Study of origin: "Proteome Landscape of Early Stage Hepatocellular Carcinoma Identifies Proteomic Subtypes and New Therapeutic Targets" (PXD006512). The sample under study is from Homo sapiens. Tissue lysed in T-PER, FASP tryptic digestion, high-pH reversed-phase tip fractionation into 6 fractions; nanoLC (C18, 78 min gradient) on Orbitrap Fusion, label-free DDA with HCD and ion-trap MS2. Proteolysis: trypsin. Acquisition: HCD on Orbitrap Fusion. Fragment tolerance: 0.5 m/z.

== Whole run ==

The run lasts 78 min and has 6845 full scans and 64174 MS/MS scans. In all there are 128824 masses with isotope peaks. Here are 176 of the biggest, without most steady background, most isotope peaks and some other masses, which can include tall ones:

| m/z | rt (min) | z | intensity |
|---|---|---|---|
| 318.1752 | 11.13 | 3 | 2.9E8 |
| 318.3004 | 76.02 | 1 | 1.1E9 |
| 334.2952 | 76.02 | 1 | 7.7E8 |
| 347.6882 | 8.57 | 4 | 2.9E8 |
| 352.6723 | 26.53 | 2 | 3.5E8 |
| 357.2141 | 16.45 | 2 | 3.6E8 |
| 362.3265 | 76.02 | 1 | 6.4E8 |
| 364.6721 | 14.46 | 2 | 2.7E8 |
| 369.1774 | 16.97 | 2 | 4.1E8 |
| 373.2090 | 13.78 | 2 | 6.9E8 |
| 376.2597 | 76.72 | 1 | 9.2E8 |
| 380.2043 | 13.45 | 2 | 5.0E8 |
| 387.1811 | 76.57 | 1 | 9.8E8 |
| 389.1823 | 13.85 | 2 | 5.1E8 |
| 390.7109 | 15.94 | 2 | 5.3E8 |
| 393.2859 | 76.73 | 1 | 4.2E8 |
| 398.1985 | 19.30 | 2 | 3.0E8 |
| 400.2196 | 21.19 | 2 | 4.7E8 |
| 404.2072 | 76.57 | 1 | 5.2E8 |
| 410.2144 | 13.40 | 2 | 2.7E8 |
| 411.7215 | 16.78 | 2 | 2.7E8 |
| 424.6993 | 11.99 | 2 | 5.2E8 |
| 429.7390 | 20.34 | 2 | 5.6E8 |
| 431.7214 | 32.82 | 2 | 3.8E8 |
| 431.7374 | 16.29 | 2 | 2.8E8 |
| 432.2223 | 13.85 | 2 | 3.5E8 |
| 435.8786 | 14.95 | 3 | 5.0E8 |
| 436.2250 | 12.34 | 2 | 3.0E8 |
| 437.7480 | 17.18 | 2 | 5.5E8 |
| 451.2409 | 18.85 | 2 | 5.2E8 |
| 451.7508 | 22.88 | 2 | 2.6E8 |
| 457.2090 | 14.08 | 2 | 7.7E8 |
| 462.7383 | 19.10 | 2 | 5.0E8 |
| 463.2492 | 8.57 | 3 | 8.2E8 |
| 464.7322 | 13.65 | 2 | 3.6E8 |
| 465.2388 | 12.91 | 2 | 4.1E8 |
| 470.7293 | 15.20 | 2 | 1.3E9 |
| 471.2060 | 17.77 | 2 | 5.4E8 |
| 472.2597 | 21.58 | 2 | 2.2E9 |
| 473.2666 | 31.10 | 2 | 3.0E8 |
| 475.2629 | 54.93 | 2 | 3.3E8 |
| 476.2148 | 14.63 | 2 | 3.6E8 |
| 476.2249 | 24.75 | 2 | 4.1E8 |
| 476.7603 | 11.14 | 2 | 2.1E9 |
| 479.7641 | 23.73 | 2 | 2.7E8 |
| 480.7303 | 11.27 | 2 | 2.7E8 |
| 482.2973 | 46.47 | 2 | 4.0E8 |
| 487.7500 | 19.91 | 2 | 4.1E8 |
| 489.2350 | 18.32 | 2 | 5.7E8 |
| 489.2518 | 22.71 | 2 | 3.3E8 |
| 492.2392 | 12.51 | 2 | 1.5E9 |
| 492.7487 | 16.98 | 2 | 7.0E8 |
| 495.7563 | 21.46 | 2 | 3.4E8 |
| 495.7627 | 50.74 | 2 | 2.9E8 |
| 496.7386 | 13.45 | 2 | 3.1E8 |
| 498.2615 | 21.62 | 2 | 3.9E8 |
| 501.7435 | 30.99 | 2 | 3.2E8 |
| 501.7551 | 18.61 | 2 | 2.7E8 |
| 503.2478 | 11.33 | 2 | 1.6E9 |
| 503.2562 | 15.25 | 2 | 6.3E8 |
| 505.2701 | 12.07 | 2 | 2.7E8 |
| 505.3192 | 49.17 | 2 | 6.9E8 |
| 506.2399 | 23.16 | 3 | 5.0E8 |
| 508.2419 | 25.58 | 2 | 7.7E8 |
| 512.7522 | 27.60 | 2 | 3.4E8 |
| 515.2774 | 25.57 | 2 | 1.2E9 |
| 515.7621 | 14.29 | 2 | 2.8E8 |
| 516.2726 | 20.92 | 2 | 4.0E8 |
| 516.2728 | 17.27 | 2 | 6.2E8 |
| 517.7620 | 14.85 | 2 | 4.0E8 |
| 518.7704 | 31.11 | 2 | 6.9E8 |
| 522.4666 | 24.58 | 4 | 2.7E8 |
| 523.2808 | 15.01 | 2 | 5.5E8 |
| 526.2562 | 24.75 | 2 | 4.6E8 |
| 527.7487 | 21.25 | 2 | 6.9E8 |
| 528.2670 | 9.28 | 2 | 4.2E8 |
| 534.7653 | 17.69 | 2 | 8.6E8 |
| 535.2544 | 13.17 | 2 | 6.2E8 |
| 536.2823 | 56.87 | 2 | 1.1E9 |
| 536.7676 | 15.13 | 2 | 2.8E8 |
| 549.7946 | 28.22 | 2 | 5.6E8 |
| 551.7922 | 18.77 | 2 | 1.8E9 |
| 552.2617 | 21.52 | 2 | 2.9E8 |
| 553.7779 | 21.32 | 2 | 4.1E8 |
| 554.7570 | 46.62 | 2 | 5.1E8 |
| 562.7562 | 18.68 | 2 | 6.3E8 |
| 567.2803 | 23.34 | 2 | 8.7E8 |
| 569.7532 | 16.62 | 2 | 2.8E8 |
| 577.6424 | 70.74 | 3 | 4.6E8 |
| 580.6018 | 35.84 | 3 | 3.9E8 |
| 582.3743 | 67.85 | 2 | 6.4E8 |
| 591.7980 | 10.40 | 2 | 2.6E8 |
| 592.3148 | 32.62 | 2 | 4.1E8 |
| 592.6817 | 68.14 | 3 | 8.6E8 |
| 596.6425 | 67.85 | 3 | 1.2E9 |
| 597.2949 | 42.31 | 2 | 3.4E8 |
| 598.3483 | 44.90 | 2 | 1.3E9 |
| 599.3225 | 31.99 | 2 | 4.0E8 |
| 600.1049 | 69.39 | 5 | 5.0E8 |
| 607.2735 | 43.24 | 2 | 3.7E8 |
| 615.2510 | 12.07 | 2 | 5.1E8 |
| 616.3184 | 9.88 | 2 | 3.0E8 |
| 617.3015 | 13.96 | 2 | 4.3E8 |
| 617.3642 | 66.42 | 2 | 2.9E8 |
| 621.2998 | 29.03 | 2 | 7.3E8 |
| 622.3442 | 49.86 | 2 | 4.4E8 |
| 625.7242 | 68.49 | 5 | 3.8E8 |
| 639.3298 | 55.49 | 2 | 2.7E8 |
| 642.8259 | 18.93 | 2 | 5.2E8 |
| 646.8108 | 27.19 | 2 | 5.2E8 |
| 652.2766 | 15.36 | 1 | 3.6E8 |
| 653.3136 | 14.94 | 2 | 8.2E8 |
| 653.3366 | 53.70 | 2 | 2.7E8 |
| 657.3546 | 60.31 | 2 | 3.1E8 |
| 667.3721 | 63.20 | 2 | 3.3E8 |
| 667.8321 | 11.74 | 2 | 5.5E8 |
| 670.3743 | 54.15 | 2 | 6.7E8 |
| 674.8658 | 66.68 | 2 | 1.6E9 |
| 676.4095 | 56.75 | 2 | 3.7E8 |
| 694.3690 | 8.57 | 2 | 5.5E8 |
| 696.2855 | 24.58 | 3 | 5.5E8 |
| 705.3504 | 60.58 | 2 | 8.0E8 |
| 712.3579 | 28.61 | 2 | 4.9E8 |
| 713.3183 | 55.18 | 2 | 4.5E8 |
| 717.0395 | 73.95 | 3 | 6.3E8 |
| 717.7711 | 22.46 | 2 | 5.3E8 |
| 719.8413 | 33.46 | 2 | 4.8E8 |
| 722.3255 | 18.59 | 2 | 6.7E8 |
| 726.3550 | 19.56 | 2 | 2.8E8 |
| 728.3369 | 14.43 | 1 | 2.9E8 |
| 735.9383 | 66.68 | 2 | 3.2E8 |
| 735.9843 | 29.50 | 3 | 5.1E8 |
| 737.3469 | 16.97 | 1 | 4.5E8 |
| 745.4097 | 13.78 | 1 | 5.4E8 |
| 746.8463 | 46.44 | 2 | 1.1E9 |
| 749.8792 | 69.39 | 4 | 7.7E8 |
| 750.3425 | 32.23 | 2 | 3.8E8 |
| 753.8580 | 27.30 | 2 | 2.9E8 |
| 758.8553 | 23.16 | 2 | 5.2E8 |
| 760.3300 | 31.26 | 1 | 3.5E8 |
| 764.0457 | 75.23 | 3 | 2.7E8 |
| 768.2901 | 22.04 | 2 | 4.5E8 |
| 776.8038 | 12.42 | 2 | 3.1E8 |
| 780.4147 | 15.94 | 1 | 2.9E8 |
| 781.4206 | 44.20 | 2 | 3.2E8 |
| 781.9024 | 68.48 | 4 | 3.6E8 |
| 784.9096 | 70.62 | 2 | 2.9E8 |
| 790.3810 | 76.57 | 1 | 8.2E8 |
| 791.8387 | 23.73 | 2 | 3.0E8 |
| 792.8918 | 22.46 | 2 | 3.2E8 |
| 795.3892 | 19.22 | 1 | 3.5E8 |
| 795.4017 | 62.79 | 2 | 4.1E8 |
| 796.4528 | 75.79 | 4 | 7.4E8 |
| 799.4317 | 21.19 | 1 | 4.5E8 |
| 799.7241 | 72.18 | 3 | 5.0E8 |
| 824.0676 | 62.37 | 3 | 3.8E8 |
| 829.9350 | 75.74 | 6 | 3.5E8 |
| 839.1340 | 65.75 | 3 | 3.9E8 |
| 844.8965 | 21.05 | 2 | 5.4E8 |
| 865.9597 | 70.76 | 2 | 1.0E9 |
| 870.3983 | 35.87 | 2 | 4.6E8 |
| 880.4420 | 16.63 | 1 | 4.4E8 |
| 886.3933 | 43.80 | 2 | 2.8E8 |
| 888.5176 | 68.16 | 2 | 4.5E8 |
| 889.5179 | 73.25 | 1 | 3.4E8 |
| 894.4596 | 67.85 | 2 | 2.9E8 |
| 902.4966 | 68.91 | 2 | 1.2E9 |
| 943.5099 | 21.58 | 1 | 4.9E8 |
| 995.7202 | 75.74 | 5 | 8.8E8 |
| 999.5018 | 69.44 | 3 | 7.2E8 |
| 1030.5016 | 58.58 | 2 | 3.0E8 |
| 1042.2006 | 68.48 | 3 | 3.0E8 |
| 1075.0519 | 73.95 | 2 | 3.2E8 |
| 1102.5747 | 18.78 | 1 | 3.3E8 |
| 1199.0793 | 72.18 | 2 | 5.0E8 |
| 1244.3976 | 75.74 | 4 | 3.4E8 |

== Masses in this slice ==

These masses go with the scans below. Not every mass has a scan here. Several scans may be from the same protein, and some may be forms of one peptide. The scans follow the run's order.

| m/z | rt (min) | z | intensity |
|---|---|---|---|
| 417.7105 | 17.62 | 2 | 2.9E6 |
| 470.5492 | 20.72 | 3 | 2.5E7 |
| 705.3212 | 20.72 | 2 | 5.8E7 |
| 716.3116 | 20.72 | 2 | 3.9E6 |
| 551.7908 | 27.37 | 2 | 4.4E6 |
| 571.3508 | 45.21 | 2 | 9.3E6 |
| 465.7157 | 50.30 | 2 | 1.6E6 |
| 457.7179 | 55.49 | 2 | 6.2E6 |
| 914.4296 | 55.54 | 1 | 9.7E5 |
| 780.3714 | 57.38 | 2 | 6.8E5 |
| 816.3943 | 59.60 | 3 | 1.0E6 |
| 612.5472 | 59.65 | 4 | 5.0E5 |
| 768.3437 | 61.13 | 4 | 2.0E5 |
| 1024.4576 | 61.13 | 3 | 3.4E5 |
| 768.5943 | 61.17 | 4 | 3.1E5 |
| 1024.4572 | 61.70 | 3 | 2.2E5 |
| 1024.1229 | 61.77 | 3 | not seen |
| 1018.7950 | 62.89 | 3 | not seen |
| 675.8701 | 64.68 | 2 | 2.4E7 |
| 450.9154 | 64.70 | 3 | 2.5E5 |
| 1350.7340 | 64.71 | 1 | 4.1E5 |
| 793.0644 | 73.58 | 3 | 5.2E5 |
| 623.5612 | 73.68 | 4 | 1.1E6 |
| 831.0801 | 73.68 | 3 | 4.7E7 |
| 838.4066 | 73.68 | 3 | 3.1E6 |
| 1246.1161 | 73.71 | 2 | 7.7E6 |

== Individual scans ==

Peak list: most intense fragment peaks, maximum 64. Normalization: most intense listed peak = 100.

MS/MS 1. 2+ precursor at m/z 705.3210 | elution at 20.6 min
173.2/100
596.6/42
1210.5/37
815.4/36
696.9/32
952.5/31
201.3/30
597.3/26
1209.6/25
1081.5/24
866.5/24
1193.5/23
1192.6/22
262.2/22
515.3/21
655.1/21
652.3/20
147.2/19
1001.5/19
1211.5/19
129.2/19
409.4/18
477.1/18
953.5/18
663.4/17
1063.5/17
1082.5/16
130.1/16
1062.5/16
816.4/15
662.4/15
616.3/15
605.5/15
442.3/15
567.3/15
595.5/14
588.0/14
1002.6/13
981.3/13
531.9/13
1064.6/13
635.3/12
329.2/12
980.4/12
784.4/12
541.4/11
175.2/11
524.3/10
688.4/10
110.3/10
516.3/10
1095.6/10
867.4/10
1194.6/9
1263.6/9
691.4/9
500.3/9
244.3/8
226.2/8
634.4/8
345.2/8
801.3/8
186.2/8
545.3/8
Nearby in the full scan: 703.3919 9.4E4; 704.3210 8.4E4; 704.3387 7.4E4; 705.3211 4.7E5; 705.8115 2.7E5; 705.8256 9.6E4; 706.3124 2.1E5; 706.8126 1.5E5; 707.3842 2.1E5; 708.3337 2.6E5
Interpreted peaks: y1 147.2, y2 262.2, y3 409.4, y4 524.3, y5 652.3, y6 815.4, y7 952.5, y8 1081.5, y8(2+) 541.4, y9 1209.6, y9(2+) 605.5, y10(2+) 655.1, b2 201.3, b3 329.2, b5 595.5, b8 1001.5, b10 1263.6, y1-H2O 129.2, y5-H2O 634.4, y5-NH3 635.3, y9-NH3 1192.6, y9-H2O(2+) 596.6, a2 173.2, a5 567.3, imm H 110.3, y6 isotope 816.4, y7 isotope 953.5, b8 isotope 1002.6, y8 isotope 1082.5
Ranking:
1. TVQEHYQDFDK (0.99)
Source protein: Cytochrome P450 1A2 (CYP1A2, P05177)

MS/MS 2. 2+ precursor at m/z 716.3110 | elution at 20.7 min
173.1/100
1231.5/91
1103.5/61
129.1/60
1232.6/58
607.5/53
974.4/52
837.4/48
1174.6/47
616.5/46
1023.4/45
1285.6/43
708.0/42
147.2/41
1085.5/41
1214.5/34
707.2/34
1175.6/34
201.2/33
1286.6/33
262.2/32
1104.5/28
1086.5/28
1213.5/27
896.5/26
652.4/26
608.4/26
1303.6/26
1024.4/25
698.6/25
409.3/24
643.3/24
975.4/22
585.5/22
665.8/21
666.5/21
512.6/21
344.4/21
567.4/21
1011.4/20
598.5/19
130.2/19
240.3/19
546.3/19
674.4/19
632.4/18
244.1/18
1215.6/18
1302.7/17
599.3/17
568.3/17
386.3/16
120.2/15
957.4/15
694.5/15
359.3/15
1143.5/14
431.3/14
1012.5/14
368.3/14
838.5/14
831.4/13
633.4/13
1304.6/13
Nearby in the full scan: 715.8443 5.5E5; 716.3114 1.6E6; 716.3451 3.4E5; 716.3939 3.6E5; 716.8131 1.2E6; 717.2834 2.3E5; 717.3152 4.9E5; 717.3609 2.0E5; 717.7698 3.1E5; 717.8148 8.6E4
Relative to scan 1, the neutral mass is about 21.98 Da heavier. Shared peaks include that scan's b2, y1, y2 and y3. Shifted by that mass: scan 1's b8 to 1023.4, b10 to 1285.6, y4 to 546.3, y5 to 674.4, y6 to 837.4.
Interpreted peaks: y1 147.2, y2 262.2, y3 409.3, y4 546.3, y5 674.4, y6 837.4, y7 974.4, y8 1103.5, y9 1231.5, y9(2+) 616.5, y10(2+) 665.8, b2 201.2, b8 1023.4, b10 1285.6, b10(2+) 643.3, y1-H2O 129.1, y2-H2O 244.1, y7-NH3 957.4, y9-H2O 1213.5, a2 173.1, p-H2O(2+) 707.2, imm F 120.2, y6 isotope 838.5, y7 isotope 975.4, b8 isotope 1024.4, y8 isotope 1104.5, y9 isotope 1232.6, b10 isotope 1286.6
Ranking:
1. TVQEHYQDFDK with a sodium ion in place of a proton (+21.982 Da) (unlocalised) (0.90)
Source protein: Cytochrome P450 1A2 (CYP1A2, P05177)

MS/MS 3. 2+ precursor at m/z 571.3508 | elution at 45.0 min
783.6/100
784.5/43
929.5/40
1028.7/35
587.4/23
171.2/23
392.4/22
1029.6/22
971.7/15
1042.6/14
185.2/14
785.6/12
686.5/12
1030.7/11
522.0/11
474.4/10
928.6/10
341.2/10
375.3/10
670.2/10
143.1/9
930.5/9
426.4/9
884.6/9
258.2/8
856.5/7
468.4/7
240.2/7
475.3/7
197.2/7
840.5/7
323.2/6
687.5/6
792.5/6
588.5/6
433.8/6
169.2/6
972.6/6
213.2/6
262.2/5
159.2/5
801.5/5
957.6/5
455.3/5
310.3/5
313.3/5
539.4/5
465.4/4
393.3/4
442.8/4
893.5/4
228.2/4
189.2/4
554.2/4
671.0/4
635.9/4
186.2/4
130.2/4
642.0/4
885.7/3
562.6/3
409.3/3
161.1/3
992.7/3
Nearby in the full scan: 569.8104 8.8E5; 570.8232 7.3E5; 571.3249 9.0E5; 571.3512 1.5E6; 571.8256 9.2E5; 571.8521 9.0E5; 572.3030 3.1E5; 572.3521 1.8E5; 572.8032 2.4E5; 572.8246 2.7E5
Interpreted peaks: y2 262.2, y3 375.3, y4 474.4, y5 587.4, y6 686.5, y7 783.6, y7(2+) 392.4, y8 884.6, y8(2+) 442.8, y9 971.7, y10 1028.7, b2 171.2, b3 258.2, b3-H2O 240.2, b4-H2O 341.2, a2 143.1, y5 isotope 588.5, y6 isotope 687.5, y7 isotope 784.5, y8 isotope 885.7, y9 isotope 972.6, y10 isotope 1029.6
Ranking:
1. IGSTPVLVLSR (0.99)
Source protein: Cytochrome P450 1A2 (CYP1A2, P05177)

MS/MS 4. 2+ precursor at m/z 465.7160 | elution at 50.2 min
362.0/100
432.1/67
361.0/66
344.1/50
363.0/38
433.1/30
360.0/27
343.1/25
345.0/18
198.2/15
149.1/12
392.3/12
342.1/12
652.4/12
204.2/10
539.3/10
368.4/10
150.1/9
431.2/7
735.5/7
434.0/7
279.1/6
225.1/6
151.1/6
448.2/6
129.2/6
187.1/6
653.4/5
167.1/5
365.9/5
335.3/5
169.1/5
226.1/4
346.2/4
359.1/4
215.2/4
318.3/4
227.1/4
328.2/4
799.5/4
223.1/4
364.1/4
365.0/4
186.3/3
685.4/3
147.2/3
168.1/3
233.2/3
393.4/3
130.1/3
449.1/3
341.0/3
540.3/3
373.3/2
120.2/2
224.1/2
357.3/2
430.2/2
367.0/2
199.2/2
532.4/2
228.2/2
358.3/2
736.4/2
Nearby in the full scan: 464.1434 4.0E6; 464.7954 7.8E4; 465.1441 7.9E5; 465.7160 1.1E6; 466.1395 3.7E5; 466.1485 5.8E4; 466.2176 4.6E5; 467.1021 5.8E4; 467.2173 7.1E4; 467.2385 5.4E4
Interpreted peaks: y1 147.2, y2 204.2, y3 335.3, y6 652.4, y7 799.5, b2 279.1, y1-H2O 129.2, y2-NH3 187.1, b3 or y4 392.3, y5 or b4 539.3, imm F 120.2, y6 isotope 653.4
Ranking:
1. MM[+15.9949]LFGMGK (0.65)
2. M[+15.9949]MLFGMGK (0.25)
Source protein: Cytochrome P450 1A2 (CYP1A2, P05177)

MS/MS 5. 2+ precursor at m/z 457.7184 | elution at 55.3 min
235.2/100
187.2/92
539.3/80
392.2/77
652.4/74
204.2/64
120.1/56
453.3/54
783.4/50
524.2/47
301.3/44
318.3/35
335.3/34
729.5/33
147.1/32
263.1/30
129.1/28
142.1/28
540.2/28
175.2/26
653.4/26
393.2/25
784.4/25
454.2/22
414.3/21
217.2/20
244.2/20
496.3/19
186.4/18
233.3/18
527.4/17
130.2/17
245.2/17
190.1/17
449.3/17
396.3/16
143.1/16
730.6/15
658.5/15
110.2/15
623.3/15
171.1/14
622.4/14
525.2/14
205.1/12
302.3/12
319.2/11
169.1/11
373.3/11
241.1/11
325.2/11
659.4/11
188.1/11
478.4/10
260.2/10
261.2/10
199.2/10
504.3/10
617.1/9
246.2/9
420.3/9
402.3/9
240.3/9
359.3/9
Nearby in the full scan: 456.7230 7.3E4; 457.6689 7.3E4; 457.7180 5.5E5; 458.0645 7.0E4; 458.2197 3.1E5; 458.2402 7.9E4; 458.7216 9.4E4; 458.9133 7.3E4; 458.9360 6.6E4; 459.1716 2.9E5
Interpreted peaks: y1 147.1, y2 204.2, y3 335.3, y4 392.2, y5 539.3, y6 652.4, y7 783.4, b2 263.1, y1-H2O 129.1, a2 235.2, imm F 120.1, y4 isotope 393.2, y5 isotope 540.2, y6 isotope 653.4, y7 isotope 784.4
Ranking:
1. MMLFGMGK (0.99)
Source protein: Cytochrome P450 1A2 (CYP1A2, P05177)

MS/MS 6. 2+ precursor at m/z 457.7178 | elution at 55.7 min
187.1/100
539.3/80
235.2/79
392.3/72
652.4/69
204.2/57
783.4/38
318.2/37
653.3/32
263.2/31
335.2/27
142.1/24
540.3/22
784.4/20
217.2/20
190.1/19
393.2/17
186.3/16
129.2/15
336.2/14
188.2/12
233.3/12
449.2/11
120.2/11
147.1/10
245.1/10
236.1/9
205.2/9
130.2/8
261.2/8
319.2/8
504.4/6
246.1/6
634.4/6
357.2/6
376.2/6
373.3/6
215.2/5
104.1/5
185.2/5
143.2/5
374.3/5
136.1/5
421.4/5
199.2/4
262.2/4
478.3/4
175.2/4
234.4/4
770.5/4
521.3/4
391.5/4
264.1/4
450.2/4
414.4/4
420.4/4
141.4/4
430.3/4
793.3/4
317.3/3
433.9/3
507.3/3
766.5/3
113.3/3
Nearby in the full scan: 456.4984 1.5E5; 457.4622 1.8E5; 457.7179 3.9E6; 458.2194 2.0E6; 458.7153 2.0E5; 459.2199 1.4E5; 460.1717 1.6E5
The same precursor as scan 5 and at about the same time. The peaks in common include scan 5's b2, y1, y2, y3, y4, y5, y6 and y7.
Interpreted peaks: y1 147.1, y2 204.2, y3 335.2, y4 392.3, y5 539.3, y6 652.4, y7 783.4, b2 263.2, b3 376.2, y1-H2O 129.2, y2-NH3 187.1, y3-NH3 318.2, y5-H2O 521.3, y6-H2O 634.4, y7-NH3 766.5, b2-H2O 245.1, a2 235.2, imm F 120.2, y4 isotope 393.2, y5 isotope 540.3, y6 isotope 653.3, y7 isotope 784.4
Ranking:
1. MMLFGMGK (0.99)
Source protein: Cytochrome P450 1A2 (CYP1A2, P05177)

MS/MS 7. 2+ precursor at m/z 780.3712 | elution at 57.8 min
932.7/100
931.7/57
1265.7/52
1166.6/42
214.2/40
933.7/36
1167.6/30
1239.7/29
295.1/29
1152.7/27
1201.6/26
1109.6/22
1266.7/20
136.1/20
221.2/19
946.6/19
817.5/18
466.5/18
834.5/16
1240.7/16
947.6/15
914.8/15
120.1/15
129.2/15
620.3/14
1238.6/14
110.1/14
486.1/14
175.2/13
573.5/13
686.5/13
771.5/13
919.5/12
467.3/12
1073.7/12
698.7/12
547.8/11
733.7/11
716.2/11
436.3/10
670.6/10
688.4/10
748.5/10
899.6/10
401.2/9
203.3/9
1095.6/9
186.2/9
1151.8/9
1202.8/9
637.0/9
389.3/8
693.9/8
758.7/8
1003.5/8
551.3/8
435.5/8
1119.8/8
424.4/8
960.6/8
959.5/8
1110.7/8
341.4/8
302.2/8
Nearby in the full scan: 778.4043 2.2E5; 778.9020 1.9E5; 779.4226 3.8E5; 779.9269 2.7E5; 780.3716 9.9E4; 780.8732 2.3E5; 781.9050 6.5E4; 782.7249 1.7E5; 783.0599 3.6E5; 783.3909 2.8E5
Interpreted peaks: y1 175.2, y5 573.5, y6 686.5, y7 817.5, y8 946.6, y9 1109.6, y10 1166.6, y11 1265.7, b2 295.1, b11-H2O 1239.7, a8 959.5, p-H2O(2+) 771.5, imm Y 136.1, y9 isotope 1110.7, y10 isotope 1167.6, b11-H2O isotope 1240.7, y11 isotope 1266.7
Ranking:
1. FM[+15.9949]VGYEMLAQAQR (0.99)
Source protein: Galactose-1-phosphate uridylyltransferase (GALT, P07902)

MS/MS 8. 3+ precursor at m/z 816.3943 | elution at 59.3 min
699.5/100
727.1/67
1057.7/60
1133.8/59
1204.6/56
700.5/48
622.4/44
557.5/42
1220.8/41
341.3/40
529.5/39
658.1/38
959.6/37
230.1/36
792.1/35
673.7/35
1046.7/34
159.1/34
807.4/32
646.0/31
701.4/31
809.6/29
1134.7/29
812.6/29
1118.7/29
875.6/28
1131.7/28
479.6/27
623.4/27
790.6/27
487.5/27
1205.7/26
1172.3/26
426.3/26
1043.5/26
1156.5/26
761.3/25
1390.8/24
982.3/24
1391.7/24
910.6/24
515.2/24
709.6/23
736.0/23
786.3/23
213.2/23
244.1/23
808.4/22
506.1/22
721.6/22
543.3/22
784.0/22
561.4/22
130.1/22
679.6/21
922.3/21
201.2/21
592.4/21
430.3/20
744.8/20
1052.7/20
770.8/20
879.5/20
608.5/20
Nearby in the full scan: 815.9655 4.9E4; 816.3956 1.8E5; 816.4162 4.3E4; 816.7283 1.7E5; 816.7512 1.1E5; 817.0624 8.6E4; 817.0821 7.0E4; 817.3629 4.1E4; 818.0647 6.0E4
Interpreted peaks: y4 487.5, y6 699.5, y7 812.6, y8 959.6, y9 1046.7, y10 1133.8, y11 1204.6, y12 1390.8, b9 1057.7, b9(2+) 529.5, b10(2+) 622.4, b11(2+) 658.1, b13(2+) 744.8, b13-H2O(2+) 736.0, y14(2+) or b14-H2O(2+) 809.6, imm W 159.1, y6 isotope 700.5, y10 isotope 1134.7, y11 isotope 1205.7, y12 isotope 1391.7
Ranking:
1. SNPHPHC[+57.0215]QVWASSFLPDIAQR (0.99)
Source protein: Galactose-1-phosphate uridylyltransferase (GALT, P07902)

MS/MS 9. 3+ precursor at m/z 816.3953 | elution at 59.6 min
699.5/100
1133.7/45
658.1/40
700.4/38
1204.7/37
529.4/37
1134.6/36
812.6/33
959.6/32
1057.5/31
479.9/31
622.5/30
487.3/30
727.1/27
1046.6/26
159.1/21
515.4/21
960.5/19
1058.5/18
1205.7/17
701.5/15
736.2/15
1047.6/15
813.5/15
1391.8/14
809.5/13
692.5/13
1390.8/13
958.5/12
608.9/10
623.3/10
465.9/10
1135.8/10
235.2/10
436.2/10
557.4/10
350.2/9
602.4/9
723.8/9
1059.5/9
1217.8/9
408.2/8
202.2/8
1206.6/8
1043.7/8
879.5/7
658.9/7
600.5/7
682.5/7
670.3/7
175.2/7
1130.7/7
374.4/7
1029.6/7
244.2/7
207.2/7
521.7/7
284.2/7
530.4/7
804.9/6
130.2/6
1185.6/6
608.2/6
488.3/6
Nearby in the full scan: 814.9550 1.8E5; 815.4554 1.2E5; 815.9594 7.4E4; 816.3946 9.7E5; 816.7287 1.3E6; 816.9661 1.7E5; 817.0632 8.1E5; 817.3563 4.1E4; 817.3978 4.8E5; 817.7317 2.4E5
Same precursor as scan 8 and at about the same time. The peaks in common include scan 8's y4, y6, y7, y8, y9, y10, y11 and y12.
Interpreted peaks: y1 175.2, y3 374.4, y4 487.3, y4(2+) 244.2, y5 602.4, y6 699.5, y6(2+) 350.2, y7 812.6, y8 959.6, y9 1046.6, y10 1133.7, y11 1204.7, y12 1390.8, b2 202.2, b4 436.2, b6 670.3, b8 958.5, b8(2+) 479.9, b9 1057.5, b9(2+) 529.4, b10(2+) 622.5, b11(2+) 658.1, y6-NH3 682.5, y9-NH3 1029.6, a4 408.2, b12-H2O(2+) or b18(3+) 692.5, y14(2+) or b14-H2O(2+) 809.5, imm W 159.1, y4 isotope 488.3, y6 isotope 700.4, y7 isotope 813.5, y8 isotope 960.5, y9 isotope 1047.6, b9 isotope 1058.5, y10 isotope 1134.6, y11 isotope 1205.7
Ranking:
1. SNPHPHC[+57.0215]QVWASSFLPDIAQR (0.99)
Source protein: Galactose-1-phosphate uridylyltransferase (GALT, P07902)

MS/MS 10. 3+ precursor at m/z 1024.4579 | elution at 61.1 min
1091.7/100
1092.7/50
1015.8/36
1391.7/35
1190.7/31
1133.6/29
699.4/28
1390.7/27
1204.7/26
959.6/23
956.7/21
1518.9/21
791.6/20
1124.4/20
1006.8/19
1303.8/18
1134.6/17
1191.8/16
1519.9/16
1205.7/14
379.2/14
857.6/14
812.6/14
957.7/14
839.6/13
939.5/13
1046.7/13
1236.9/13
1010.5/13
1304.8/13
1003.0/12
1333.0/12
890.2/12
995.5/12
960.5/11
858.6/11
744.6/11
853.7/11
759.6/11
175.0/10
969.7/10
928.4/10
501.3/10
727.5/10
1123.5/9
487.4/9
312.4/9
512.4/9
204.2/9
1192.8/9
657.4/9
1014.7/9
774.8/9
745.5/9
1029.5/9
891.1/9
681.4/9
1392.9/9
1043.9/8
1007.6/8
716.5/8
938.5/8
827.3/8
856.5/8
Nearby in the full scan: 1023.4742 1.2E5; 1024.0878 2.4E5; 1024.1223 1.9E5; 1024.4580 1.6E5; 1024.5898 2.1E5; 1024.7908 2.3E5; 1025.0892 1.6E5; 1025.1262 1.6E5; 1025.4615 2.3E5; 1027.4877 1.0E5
Interpreted peaks: y1 175.0, y4 487.4, y6 699.4, y7 812.6, y8 959.6, y9 1046.7, y10 1133.6, y11 1204.7, y12 1390.7, y17(2+) 1006.8, y19(2+) 1123.5, y23(2+) 1333.0, b13(2+) 727.5, b17(2+) 969.7, y6-H2O 681.4, y9-NH3 1029.5, a4 379.2, b14(2+) or b21(3+) 791.6, y8 isotope 960.5, y10 isotope 1134.6, y11 isotope 1205.7
Ranking:
1. GAMM[+15.9949]GC[+57.0215]SNPHPHC[+57.0215]QVWASSFLPDIAQR via the M+1 peak (0.65)
2. GAM[+15.9949]MGC[+57.0215]SNPHPHC[+57.0215]QVWASSFLPDIAQR via the M+1 peak (0.30)
Source protein: Galactose-1-phosphate uridylyltransferase (GALT, P07902)

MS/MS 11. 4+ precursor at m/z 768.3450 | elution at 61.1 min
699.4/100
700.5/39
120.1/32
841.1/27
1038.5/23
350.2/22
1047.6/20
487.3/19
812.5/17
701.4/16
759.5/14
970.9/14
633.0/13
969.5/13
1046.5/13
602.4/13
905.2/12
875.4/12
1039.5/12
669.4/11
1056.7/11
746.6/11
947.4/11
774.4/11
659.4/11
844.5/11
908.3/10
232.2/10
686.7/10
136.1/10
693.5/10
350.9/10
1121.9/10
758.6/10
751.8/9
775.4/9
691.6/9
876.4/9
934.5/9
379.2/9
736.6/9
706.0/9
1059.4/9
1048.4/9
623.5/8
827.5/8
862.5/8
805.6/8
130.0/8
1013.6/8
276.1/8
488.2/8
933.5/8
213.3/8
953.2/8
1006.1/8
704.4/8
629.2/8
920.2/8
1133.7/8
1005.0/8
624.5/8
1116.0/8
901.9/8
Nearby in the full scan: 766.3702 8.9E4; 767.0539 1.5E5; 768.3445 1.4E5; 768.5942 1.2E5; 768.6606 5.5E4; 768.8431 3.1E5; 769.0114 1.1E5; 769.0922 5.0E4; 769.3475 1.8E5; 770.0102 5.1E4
Against scan 9, this peptide measures about 623.19 Da heavier. Shared peaks include scan 9's y4, y5, y6, y7, y9 and y10. Moved by the same mass, divided by the ion's charge: that scan's b4 to 1059.4 (b10 here), b9(2+) to 841.1 (b15(2+) here), b11(2+) to 969.5 (b17(2+) here).
Interpreted peaks: y4 487.3, y5 602.4, y6 699.4, y7 812.5, y9 1046.5, y10 1133.7, b3 276.1, b10 1059.4, b15(2+) 841.1, b17(2+) 969.5, b19(2+) 1056.7, b19-H2O(2+) 1047.6, a4 379.2, imm F 120.1, y4 isotope 488.2, y6 isotope 700.5
Ranking:
1. GAM[+15.9949]MGC[+57.0215]SNPHPHC[+57.0215]QVWASSFLPDIAQR (0.80)
2. GAMM[+15.9949]GC[+57.0215]SNPHPHC[+57.0215]QVWASSFLPDIAQR (0.15)
Source protein: Galactose-1-phosphate uridylyltransferase (GALT, P07902)

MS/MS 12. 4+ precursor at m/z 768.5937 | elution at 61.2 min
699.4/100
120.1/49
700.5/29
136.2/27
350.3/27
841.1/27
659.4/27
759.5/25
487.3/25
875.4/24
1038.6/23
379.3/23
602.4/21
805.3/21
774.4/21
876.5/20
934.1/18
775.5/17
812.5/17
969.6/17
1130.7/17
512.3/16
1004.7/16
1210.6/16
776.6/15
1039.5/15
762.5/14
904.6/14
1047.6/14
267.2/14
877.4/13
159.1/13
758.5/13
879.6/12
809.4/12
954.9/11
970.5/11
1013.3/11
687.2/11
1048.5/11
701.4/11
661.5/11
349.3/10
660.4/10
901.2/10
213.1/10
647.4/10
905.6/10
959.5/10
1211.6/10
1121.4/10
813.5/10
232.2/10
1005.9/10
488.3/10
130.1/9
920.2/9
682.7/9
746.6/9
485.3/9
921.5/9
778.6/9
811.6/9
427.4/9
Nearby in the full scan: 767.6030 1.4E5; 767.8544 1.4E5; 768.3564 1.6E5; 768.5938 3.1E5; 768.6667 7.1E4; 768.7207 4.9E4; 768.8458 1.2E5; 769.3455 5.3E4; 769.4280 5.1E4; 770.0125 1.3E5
Interpreted peaks: y4 487.3, y5 602.4, y6 699.4, y6(2+) 350.3, y7 812.5, y8 959.5, y14(2+) 809.4, b12(2+) 647.4, b15(2+) 841.1, b16(2+) 934.1, b17(2+) 969.6, b18(2+) 1013.3, b19-H2O(2+) 1047.6, a3 232.2, imm F 120.1, imm W 159.1, y4 isotope 488.3, y6 isotope 700.5, y7 isotope 813.5
Ranking:
1. GAMM[+15.9949]GC[+57.0215]SNPHPHC[+57.0215]QVWASSFLPDIAQR via the M+1 peak (0.50)
2. GAM[+15.9949]MGC[+57.0215]SNPHPHC[+57.0215]QVWASSFLPDIAQR via the M+1 peak (0.30)
Source protein: Galactose-1-phosphate uridylyltransferase (GALT, P07902)

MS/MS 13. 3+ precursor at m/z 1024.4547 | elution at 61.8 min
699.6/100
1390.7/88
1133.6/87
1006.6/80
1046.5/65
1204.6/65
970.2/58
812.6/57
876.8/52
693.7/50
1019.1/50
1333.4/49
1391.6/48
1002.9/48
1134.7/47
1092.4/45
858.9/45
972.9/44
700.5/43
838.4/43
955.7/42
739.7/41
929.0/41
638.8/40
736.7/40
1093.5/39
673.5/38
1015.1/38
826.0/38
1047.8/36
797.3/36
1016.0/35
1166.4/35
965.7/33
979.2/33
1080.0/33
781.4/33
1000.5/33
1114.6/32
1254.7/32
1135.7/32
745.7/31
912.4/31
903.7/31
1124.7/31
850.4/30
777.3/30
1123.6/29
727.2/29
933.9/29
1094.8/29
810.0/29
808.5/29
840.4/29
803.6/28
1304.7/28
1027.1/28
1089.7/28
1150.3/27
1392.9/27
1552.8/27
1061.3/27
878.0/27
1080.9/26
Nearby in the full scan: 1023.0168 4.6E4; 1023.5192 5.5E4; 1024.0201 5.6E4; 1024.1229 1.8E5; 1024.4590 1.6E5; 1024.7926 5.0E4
Interpreted peaks: y7 812.6, y9 1046.5, y10 1133.6, y11 1204.6, y12 1390.7, y13(2+) 745.7, y17(2+) 1006.6, y19(2+) 1123.6, b13(2+) 727.2, b16(2+) 933.9, y10 isotope 1134.7, y12 isotope 1391.6
Ranking:
1. GAMM[+15.9949]GC[+57.0215]SNPHPHC[+57.0215]QVWASSFLPDIAQR via the M+1 peak (0.80)
2. GAMM[+15.9949]GC[+57.0215]SN[+0.9840]PHPHC[+57.0215]QVWASSFLPDIAQR (0.10)
Source protein: Galactose-1-phosphate uridylyltransferase (GALT, P07902)

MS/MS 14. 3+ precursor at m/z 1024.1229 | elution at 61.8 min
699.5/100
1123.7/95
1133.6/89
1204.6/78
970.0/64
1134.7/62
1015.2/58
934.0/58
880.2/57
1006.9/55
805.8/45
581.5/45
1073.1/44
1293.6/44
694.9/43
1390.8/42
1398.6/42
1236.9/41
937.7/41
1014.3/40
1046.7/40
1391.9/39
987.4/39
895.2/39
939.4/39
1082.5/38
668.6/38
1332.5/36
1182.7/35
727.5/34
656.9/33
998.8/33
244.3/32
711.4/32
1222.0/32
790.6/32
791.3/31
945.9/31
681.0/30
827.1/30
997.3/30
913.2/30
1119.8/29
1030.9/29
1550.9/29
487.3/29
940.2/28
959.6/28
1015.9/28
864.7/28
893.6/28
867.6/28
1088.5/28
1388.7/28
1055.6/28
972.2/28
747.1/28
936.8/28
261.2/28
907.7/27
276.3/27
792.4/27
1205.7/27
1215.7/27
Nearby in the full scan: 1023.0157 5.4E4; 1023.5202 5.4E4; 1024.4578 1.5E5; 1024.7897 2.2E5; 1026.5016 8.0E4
Against scan 9, this peptide measures about 623.18 Da heavier. Shared peaks include scan 9's y4, y4(2+), y6, y8, y9, y10, y11 and y12. Moved by the same mass, divided by the ion's charge: scan 9's b6 to 1293.6 (b12 here), b8(2+) to 791.3 (b14(2+) here), b10(2+) to 934.0 (b16(2+) here).
Interpreted peaks: y4 487.3, y4(2+) 244.3, y6 699.5, y8 959.6, y9 1046.7, y10 1133.6, y11 1204.6, y12 1390.8, y17(2+) 1006.9, y19(2+) 1123.7, y24(2+) 1398.6, b3 276.3, b12 1293.6, b13(2+) 727.5, b14(2+) 791.3, b16(2+) 934.0, y10 isotope 1134.7, y11 isotope 1205.7, y12 isotope 1391.9
Ranking:
1. GAM[+15.9949]MGC[+57.0215]SNPHPHC[+57.0215]QVWASSFLPDIAQR (0.75)
2. GAMM[+15.9949]GC[+57.0215]SNPHPHC[+57.0215]QVWASSFLPDIAQR (0.20)
Source protein: Galactose-1-phosphate uridylyltransferase (GALT, P07902)

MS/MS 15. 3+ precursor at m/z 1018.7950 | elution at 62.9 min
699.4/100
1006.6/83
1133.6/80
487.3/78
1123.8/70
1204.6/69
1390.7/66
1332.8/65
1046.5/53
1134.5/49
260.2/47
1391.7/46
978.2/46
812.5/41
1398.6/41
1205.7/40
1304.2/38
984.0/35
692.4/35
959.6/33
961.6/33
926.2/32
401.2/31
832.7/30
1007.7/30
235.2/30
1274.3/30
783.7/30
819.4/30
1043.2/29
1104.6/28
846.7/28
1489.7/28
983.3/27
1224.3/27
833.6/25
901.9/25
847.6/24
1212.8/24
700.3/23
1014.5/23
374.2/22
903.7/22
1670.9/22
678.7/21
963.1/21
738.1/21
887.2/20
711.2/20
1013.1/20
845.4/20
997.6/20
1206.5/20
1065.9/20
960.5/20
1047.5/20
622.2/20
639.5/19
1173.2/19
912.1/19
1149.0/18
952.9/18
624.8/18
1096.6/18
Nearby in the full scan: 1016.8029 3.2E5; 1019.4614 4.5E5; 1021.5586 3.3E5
Compared with scan 9, the neutral mass is about 607.20 Da heavier. The peaks in common include scan 9's y4, y6, y7, y8, y9, y10, y11 and y12. Shifted by that mass, divided by the ion's charge: scan 9's b8(2+) to 783.7 (b14(2+) here), b9(2+) to 832.7 (b15(2+) here), b10(2+) to 926.2 (b16(2+) here), b11(2+) to 961.6 (b17(2+) here).
Interpreted peaks: y3 374.2, y4 487.3, y6 699.4, y7 812.5, y8 959.6, y9 1046.5, y10 1133.6, y11 1204.6, y12 1390.7, y13 1489.7, y17(2+) 1006.6, y19(2+) 1123.8, y21(2+) 1224.3, y22(2+) 1304.2, y23(2+) 1332.8, y24(2+) 1398.6, b3 260.2, b12(2+) 639.5, b14(2+) 783.7, b15(2+) 832.7, b16(2+) 926.2, b17(2+) 961.6, y17-H2O(2+) 997.6, p-H2O(3+) 1013.1, y6 isotope 700.3, y8 isotope 960.5, y9 isotope 1047.5, y10 isotope 1134.5, y11 isotope 1205.7, y12 isotope 1391.7
Ranking:
1. GAMMGC[+57.0215]SNPHPHC[+57.0215]QVWASSFLPDIAQR (0.99)
Source protein: Galactose-1-phosphate uridylyltransferase (GALT, P07902)

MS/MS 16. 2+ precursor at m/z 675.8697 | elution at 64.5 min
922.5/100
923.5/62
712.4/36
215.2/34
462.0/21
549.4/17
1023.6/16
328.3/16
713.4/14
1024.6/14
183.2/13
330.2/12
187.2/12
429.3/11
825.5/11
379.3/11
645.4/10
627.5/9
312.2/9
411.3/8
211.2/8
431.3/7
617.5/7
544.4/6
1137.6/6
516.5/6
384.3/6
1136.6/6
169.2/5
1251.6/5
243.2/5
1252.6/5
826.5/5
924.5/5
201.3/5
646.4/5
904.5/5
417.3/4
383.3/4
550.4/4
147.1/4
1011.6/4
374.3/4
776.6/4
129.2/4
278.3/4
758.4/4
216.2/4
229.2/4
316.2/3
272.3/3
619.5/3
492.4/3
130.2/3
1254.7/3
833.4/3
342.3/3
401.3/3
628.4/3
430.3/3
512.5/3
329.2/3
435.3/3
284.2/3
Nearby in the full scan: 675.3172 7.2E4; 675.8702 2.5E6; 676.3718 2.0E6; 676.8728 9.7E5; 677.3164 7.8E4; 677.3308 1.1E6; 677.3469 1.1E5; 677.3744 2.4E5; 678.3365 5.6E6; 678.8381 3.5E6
Interpreted peaks: y1 147.1, y2 278.3, y3 379.3, y4 492.4, y5 549.4, y6 712.4, y7 825.5, y8 922.5, y8(2+) 462.0, y9 1023.6, y9(2+) 512.5, y10 1136.6, y11 1251.6, b2 215.2, b3 328.3, b4 429.3, y1-H2O 129.2, y8-H2O 904.5, b4-H2O 411.3, a2 187.2, a4 401.3, b4 isotope 430.3, y5 isotope 550.4, y6 isotope 713.4, y7 isotope 826.5, y8 isotope 923.5, y9 isotope 1024.6, y11 isotope 1252.6
Ranking:
1. VDLTPIYGLTMK (0.99)
Source protein: Cytochrome P450 1A2 (CYP1A2, P05177)

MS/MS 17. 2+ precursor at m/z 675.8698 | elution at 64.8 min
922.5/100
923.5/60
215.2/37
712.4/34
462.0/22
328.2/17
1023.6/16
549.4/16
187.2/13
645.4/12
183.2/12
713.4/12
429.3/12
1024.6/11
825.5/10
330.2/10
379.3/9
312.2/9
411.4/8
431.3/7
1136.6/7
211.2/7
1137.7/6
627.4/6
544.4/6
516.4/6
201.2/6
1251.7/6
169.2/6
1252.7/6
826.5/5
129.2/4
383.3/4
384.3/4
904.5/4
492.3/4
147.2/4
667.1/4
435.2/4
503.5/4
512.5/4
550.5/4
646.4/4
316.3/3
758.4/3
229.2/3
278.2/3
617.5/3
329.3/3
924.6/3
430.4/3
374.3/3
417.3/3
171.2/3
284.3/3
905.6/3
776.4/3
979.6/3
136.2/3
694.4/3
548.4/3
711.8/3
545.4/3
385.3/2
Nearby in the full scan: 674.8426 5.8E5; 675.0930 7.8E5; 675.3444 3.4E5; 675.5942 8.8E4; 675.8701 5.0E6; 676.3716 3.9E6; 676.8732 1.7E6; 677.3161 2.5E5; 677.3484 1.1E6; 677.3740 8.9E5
The same precursor as scan 16 and at about the same time. Recurring here: that scan's y6, y7, y8, y8(2+), y9, y9(2+), y10 and y11.
Interpreted peaks: y1 147.2, y2 278.2, y3 379.3, y4 492.3, y5 549.4, y6 712.4, y7 825.5, y8 922.5, y8(2+) 462.0, y9 1023.6, y9(2+) 512.5, y10 1136.6, y11 1251.7, b2 215.2, b3 328.2, b4 429.3, y1-H2O 129.2, y6-H2O 694.4, y8-H2O 904.5, b4-H2O 411.4, a2 187.2, p-H2O(2+) 667.1, imm Y 136.2, b4 isotope 430.4, y5 isotope 550.5, y6 isotope 713.4, y7 isotope 826.5, y8 isotope 923.5, y9 isotope 1024.6, y10 isotope 1137.7, y11 isotope 1252.7
Ranking:
1. VDLTPIYGLTMK (0.99)
Source protein: Cytochrome P450 1A2 (CYP1A2, P05177)

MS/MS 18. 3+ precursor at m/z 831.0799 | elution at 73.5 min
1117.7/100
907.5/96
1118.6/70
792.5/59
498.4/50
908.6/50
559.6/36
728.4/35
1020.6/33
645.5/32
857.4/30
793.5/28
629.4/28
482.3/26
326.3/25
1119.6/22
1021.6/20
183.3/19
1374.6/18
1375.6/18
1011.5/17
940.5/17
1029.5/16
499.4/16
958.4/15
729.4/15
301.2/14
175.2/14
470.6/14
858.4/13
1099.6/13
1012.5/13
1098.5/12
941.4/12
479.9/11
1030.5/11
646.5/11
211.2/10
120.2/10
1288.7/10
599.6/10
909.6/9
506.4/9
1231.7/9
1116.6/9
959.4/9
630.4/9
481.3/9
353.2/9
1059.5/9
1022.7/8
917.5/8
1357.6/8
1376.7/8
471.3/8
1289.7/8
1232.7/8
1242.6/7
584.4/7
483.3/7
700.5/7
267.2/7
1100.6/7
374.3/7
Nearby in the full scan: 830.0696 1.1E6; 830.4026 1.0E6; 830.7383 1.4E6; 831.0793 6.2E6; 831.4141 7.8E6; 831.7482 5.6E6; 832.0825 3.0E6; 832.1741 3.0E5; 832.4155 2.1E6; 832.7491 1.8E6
Interpreted peaks: y1 175.2, y4 498.4, y5 645.5, y6 792.5, y7 907.5, y8 1020.6, y9 1117.7, y9(2+) 559.6, y10 1231.7, y11 1288.7, b3 353.2, b4 482.3, b5 629.4, b6 728.4, b7 857.4, b8 958.4, b8(2+) 479.9, b9 1029.5, b10 1116.6, b13 1374.6, y4-NH3 481.3, b8-H2O 940.5, b9-H2O 1011.5, b10-H2O 1098.5, b10-NH3 1099.6, b12-H2O 1242.6, b13-NH3 1357.6, a6 700.5, imm F 120.2, b4 isotope 483.3, y4 isotope 499.4, b5 isotope 630.4, y5 isotope 646.5, b6 isotope 729.4, y6 isotope 793.5, b7 isotope 858.4, y7 isotope 908.6, b8 isotope 959.4, y8 isotope 1021.6, b9 isotope 1030.5, y9 isotope 1118.6, y10 isotope 1232.7, y11 isotope 1289.7, b13 isotope 1375.6
Ranking:
1. NTHEFVETASSGNPLDFFPILR (0.99)
Source protein: Cytochrome P450 1A2 (CYP1A2, P05177)

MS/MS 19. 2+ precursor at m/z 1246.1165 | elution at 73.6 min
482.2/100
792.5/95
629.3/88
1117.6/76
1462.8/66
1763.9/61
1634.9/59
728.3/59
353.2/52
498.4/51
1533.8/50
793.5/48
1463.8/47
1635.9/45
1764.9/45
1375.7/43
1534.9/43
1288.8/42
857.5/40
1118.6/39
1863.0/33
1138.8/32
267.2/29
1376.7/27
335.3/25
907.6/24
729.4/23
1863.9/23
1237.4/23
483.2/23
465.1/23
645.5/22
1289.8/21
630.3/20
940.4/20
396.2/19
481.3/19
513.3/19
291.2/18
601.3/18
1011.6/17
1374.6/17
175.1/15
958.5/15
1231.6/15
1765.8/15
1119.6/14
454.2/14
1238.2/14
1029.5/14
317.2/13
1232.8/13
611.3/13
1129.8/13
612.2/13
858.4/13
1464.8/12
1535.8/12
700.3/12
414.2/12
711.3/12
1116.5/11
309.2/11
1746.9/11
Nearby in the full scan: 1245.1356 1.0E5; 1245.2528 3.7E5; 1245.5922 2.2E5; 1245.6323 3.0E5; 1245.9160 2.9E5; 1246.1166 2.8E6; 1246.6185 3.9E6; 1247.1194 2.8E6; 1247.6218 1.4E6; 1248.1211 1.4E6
The same neutral mass as scan 18, in a different charge state and at about the same time. Recurring here: that scan's y1, y4, y5, y6, y7, y9, y10 and y11.
Interpreted peaks: y1 175.1, y4 498.4, y5 645.5, y6 792.5, y7 907.6, y9 1117.6, y10 1231.6, y11 1288.8, y12 1375.7, y13 1462.8, y14 1533.8, y15 1634.9, y16 1763.9, y17 1863.0, y20(2+) 1138.8, b3 353.2, b4 482.2, b5 629.3, b6 728.3, b7 857.5, b8 958.5, b9 1029.5, b10 1116.5, b13 1374.6, y4-NH3 481.3, y16-NH3 1746.9, y20-H2O(2+) 1129.8, b3-H2O 335.3, b4-NH3 465.1, b5-H2O 611.3, b6-NH3 711.3, b8-H2O 940.4, b9-H2O 1011.6, a4 454.2, a5 601.3, a6 700.3, p-H2O(2+) 1237.4, b4 isotope 483.2, b5 isotope 630.3, b6 isotope 729.4, y6 isotope 793.5, b7 isotope 858.4, y9 isotope 1118.6, y10 isotope 1232.8, y11 isotope 1289.8, y12 isotope 1376.7, y13 isotope 1463.8, y14 isotope 1534.9, y15 isotope 1635.9, y16 isotope 1764.9, y17 isotope 1863.9
Ranking:
1. NTHEFVETASSGNPLDFFPILR (0.99)
Source protein: Cytochrome P450 1A2 (CYP1A2, P05177)

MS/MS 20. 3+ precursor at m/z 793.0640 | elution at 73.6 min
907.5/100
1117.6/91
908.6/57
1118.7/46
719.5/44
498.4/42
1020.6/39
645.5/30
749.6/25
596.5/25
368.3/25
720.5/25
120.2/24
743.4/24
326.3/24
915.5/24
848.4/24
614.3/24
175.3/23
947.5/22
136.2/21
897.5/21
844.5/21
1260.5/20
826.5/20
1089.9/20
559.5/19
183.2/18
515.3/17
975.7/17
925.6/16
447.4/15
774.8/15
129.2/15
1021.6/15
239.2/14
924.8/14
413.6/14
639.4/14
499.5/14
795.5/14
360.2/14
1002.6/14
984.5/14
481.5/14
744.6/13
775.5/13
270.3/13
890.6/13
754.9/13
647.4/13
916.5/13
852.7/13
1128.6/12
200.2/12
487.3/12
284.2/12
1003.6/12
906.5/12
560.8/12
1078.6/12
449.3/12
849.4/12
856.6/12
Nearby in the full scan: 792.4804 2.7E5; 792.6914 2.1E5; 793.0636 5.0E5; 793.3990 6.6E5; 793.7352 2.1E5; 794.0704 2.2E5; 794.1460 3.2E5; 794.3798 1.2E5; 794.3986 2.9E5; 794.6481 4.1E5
Compared with scan 18, this peptide measures about 114.05 Da lighter. The peaks in common include scan 18's y1, y4, y5, y7, y8, y9 and y9(2+). Shifted by that mass: that scan's b3 to 239.2 (b2 here), b4 to 368.3 (b3 here), b5 to 515.3 (b4 here), b6 to 614.3 (b5 here), b7 to 743.4 (b6 here).
Interpreted peaks: y1 175.3, y4 498.4, y5 645.5, y7 907.5, y8 1020.6, y9 1117.6, y9(2+) 559.5, b2 239.2, b3 368.3, b4 515.3, b5 614.3, b6 743.4, b7 844.5, b8 915.5, b12 1260.5, y2-H2O 270.3, y7-NH3 890.6, b7-H2O 826.5, b8-H2O 897.5, b9-H2O 984.5, a4 487.3, b9 or y8-H2O 1002.6, imm F 120.2, y4 isotope 499.5, b6 isotope 744.6, y7 isotope 908.6, b8 isotope 916.5, y8 isotope 1021.6, y9 isotope 1118.7
Ranking:
1. THEFVETASSGNPLDFFPILR (0.99)
Source protein: Cytochrome P450 1A2 (CYP1A2, P05177)

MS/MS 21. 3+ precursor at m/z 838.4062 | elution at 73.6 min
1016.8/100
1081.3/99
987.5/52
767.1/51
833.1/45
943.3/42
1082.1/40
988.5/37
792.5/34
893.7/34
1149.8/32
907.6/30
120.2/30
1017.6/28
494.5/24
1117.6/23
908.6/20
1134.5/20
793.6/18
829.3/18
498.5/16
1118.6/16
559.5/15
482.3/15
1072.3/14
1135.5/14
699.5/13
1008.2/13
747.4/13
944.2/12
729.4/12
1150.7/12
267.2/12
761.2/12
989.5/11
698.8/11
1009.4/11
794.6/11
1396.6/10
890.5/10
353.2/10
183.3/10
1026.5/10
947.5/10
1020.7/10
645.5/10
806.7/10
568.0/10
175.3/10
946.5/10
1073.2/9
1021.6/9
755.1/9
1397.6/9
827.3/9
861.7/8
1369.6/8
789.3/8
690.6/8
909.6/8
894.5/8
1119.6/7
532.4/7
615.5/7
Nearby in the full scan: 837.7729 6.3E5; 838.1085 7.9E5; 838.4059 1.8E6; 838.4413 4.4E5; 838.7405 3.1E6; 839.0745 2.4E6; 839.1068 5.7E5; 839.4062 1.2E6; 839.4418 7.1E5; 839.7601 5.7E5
Interpreted peaks: nothing assigned
Ranking: no peptide assigned

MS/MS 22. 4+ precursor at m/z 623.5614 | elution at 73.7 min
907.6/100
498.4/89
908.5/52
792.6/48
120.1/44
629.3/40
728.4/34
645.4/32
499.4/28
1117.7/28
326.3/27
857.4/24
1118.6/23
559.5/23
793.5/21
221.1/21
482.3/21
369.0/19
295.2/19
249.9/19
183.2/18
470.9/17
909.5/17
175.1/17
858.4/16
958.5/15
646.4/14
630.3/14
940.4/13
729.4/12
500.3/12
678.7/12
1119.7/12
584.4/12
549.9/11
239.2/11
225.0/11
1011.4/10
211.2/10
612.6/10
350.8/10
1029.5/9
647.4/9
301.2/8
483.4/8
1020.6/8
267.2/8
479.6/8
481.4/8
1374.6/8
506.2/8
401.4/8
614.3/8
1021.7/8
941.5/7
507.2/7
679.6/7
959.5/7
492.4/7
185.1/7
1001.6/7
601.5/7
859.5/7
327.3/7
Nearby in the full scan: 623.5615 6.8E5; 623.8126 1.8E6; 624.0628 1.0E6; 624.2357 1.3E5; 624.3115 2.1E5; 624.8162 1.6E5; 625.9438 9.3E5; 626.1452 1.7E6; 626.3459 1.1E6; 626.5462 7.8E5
Same neutral mass as scan 18, in a different charge state and at about the same time. Shared peaks include that scan's y1, y4, y5, y6, y7, y8, y9 and y9(2+).
Interpreted peaks: y1 175.1, y3 401.4, y4 498.4, y4(2+) 249.9, y5 645.4, y6 792.6, y7 907.6, y8 1020.6, y9 1117.7, y9(2+) 559.5, b4 482.3, b5 629.3, b6 728.4, b7 857.4, b8 958.5, b8(2+) 479.6, b9 1029.5, b13 1374.6, y4-NH3 481.4, b8-H2O 940.4, b9-H2O 1011.4, imm F 120.1, b4 isotope 483.4, y4 isotope 499.4, b5 isotope 630.3, y5 isotope 646.4, b6 isotope 729.4, y6 isotope 793.5, b7 isotope 858.4, y7 isotope 908.5, b8 isotope 959.5, y9 isotope 1118.6
Ranking:
1. NTHEFVETASSGNPLDFFPILR (0.99)
Source protein: Cytochrome P450 1A2 (CYP1A2, P05177)

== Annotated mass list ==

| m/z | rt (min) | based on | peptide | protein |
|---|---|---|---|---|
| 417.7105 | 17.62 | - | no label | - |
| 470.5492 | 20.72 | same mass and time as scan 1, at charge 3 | TVQEHYQDFDK | CYP1A2 |
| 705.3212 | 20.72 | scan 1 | TVQEHYQDFDK | CYP1A2 |
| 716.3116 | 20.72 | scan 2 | TVQEHYQDFDK and a sodium ion in place of a proton (+21.982 Da), position not fixed by the fragments | CYP1A2 |
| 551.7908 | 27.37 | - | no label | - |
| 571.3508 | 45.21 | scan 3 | IGSTPVLVLSR | CYP1A2 |
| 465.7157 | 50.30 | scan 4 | MM[+15.9949]LFGMGK (site uncertain) | CYP1A2 |
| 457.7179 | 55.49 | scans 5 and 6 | MMLFGMGK | CYP1A2 |
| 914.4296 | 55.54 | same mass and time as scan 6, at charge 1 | MMLFGMGK | CYP1A2 |
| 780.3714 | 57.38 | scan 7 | FM[+15.9949]VGYEMLAQAQR | GALT |
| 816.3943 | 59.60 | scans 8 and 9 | SNPHPHC[+57.0215]QVWASSFLPDIAQR | GALT |
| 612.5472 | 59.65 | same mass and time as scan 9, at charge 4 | SNPHPHC[+57.0215]QVWASSFLPDIAQR | GALT |
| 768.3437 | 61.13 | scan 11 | GAM[+15.9949]MGC[+57.0215]SNPHPHC[+57.0215]QVWASSFLPDIAQR (site uncertain) | GALT |
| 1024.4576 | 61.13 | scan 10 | GAMM[+15.9949]GC[+57.0215]SNPHPHC[+57.0215]QVWASSFLPDIAQR via the M+1 peak (site uncertain) | GALT |
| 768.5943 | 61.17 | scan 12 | GAMM[+15.9949]GC[+57.0215]SNPHPHC[+57.0215]QVWASSFLPDIAQR via the M+1 peak (site uncertain) | GALT |
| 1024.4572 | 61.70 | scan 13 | GAMM[+15.9949]GC[+57.0215]SNPHPHC[+57.0215]QVWASSFLPDIAQR via the M+1 peak (modification uncertain) | GALT |
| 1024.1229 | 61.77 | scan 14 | GAM[+15.9949]MGC[+57.0215]SNPHPHC[+57.0215]QVWASSFLPDIAQR (site uncertain) | GALT |
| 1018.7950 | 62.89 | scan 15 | GAMMGC[+57.0215]SNPHPHC[+57.0215]QVWASSFLPDIAQR | GALT |
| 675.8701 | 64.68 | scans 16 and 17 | VDLTPIYGLTMK | CYP1A2 |
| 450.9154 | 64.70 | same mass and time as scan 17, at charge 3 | VDLTPIYGLTMK | CYP1A2 |
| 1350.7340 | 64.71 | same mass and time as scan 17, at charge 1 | VDLTPIYGLTMK | CYP1A2 |
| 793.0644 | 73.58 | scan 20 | THEFVETASSGNPLDFFPILR | CYP1A2 |
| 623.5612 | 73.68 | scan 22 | NTHEFVETASSGNPLDFFPILR | CYP1A2 |
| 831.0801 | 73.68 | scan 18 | NTHEFVETASSGNPLDFFPILR | CYP1A2 |
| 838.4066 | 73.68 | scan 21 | no label | - |
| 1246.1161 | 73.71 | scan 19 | NTHEFVETASSGNPLDFFPILR | CYP1A2 |

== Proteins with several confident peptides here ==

- Scans 1, 2, 3, 4, 5, 6, 16, 17, 18, 19, 20 and 22: 6 peptides of Cytochrome P450 1A2 (CYP1A2, P05177). These scans cover residues 80-90, 222-243, 267-277, 448-455 and 489-500 of its 516 residues.
- Scans 7, 8, 9, 10, 11, 12, 13, 14 and 15: 3 peptides of Galactose-1-phosphate uridylyltransferase (GALT, P07902). These scans cover residues 175-201 and 335-347 of its 379 residues.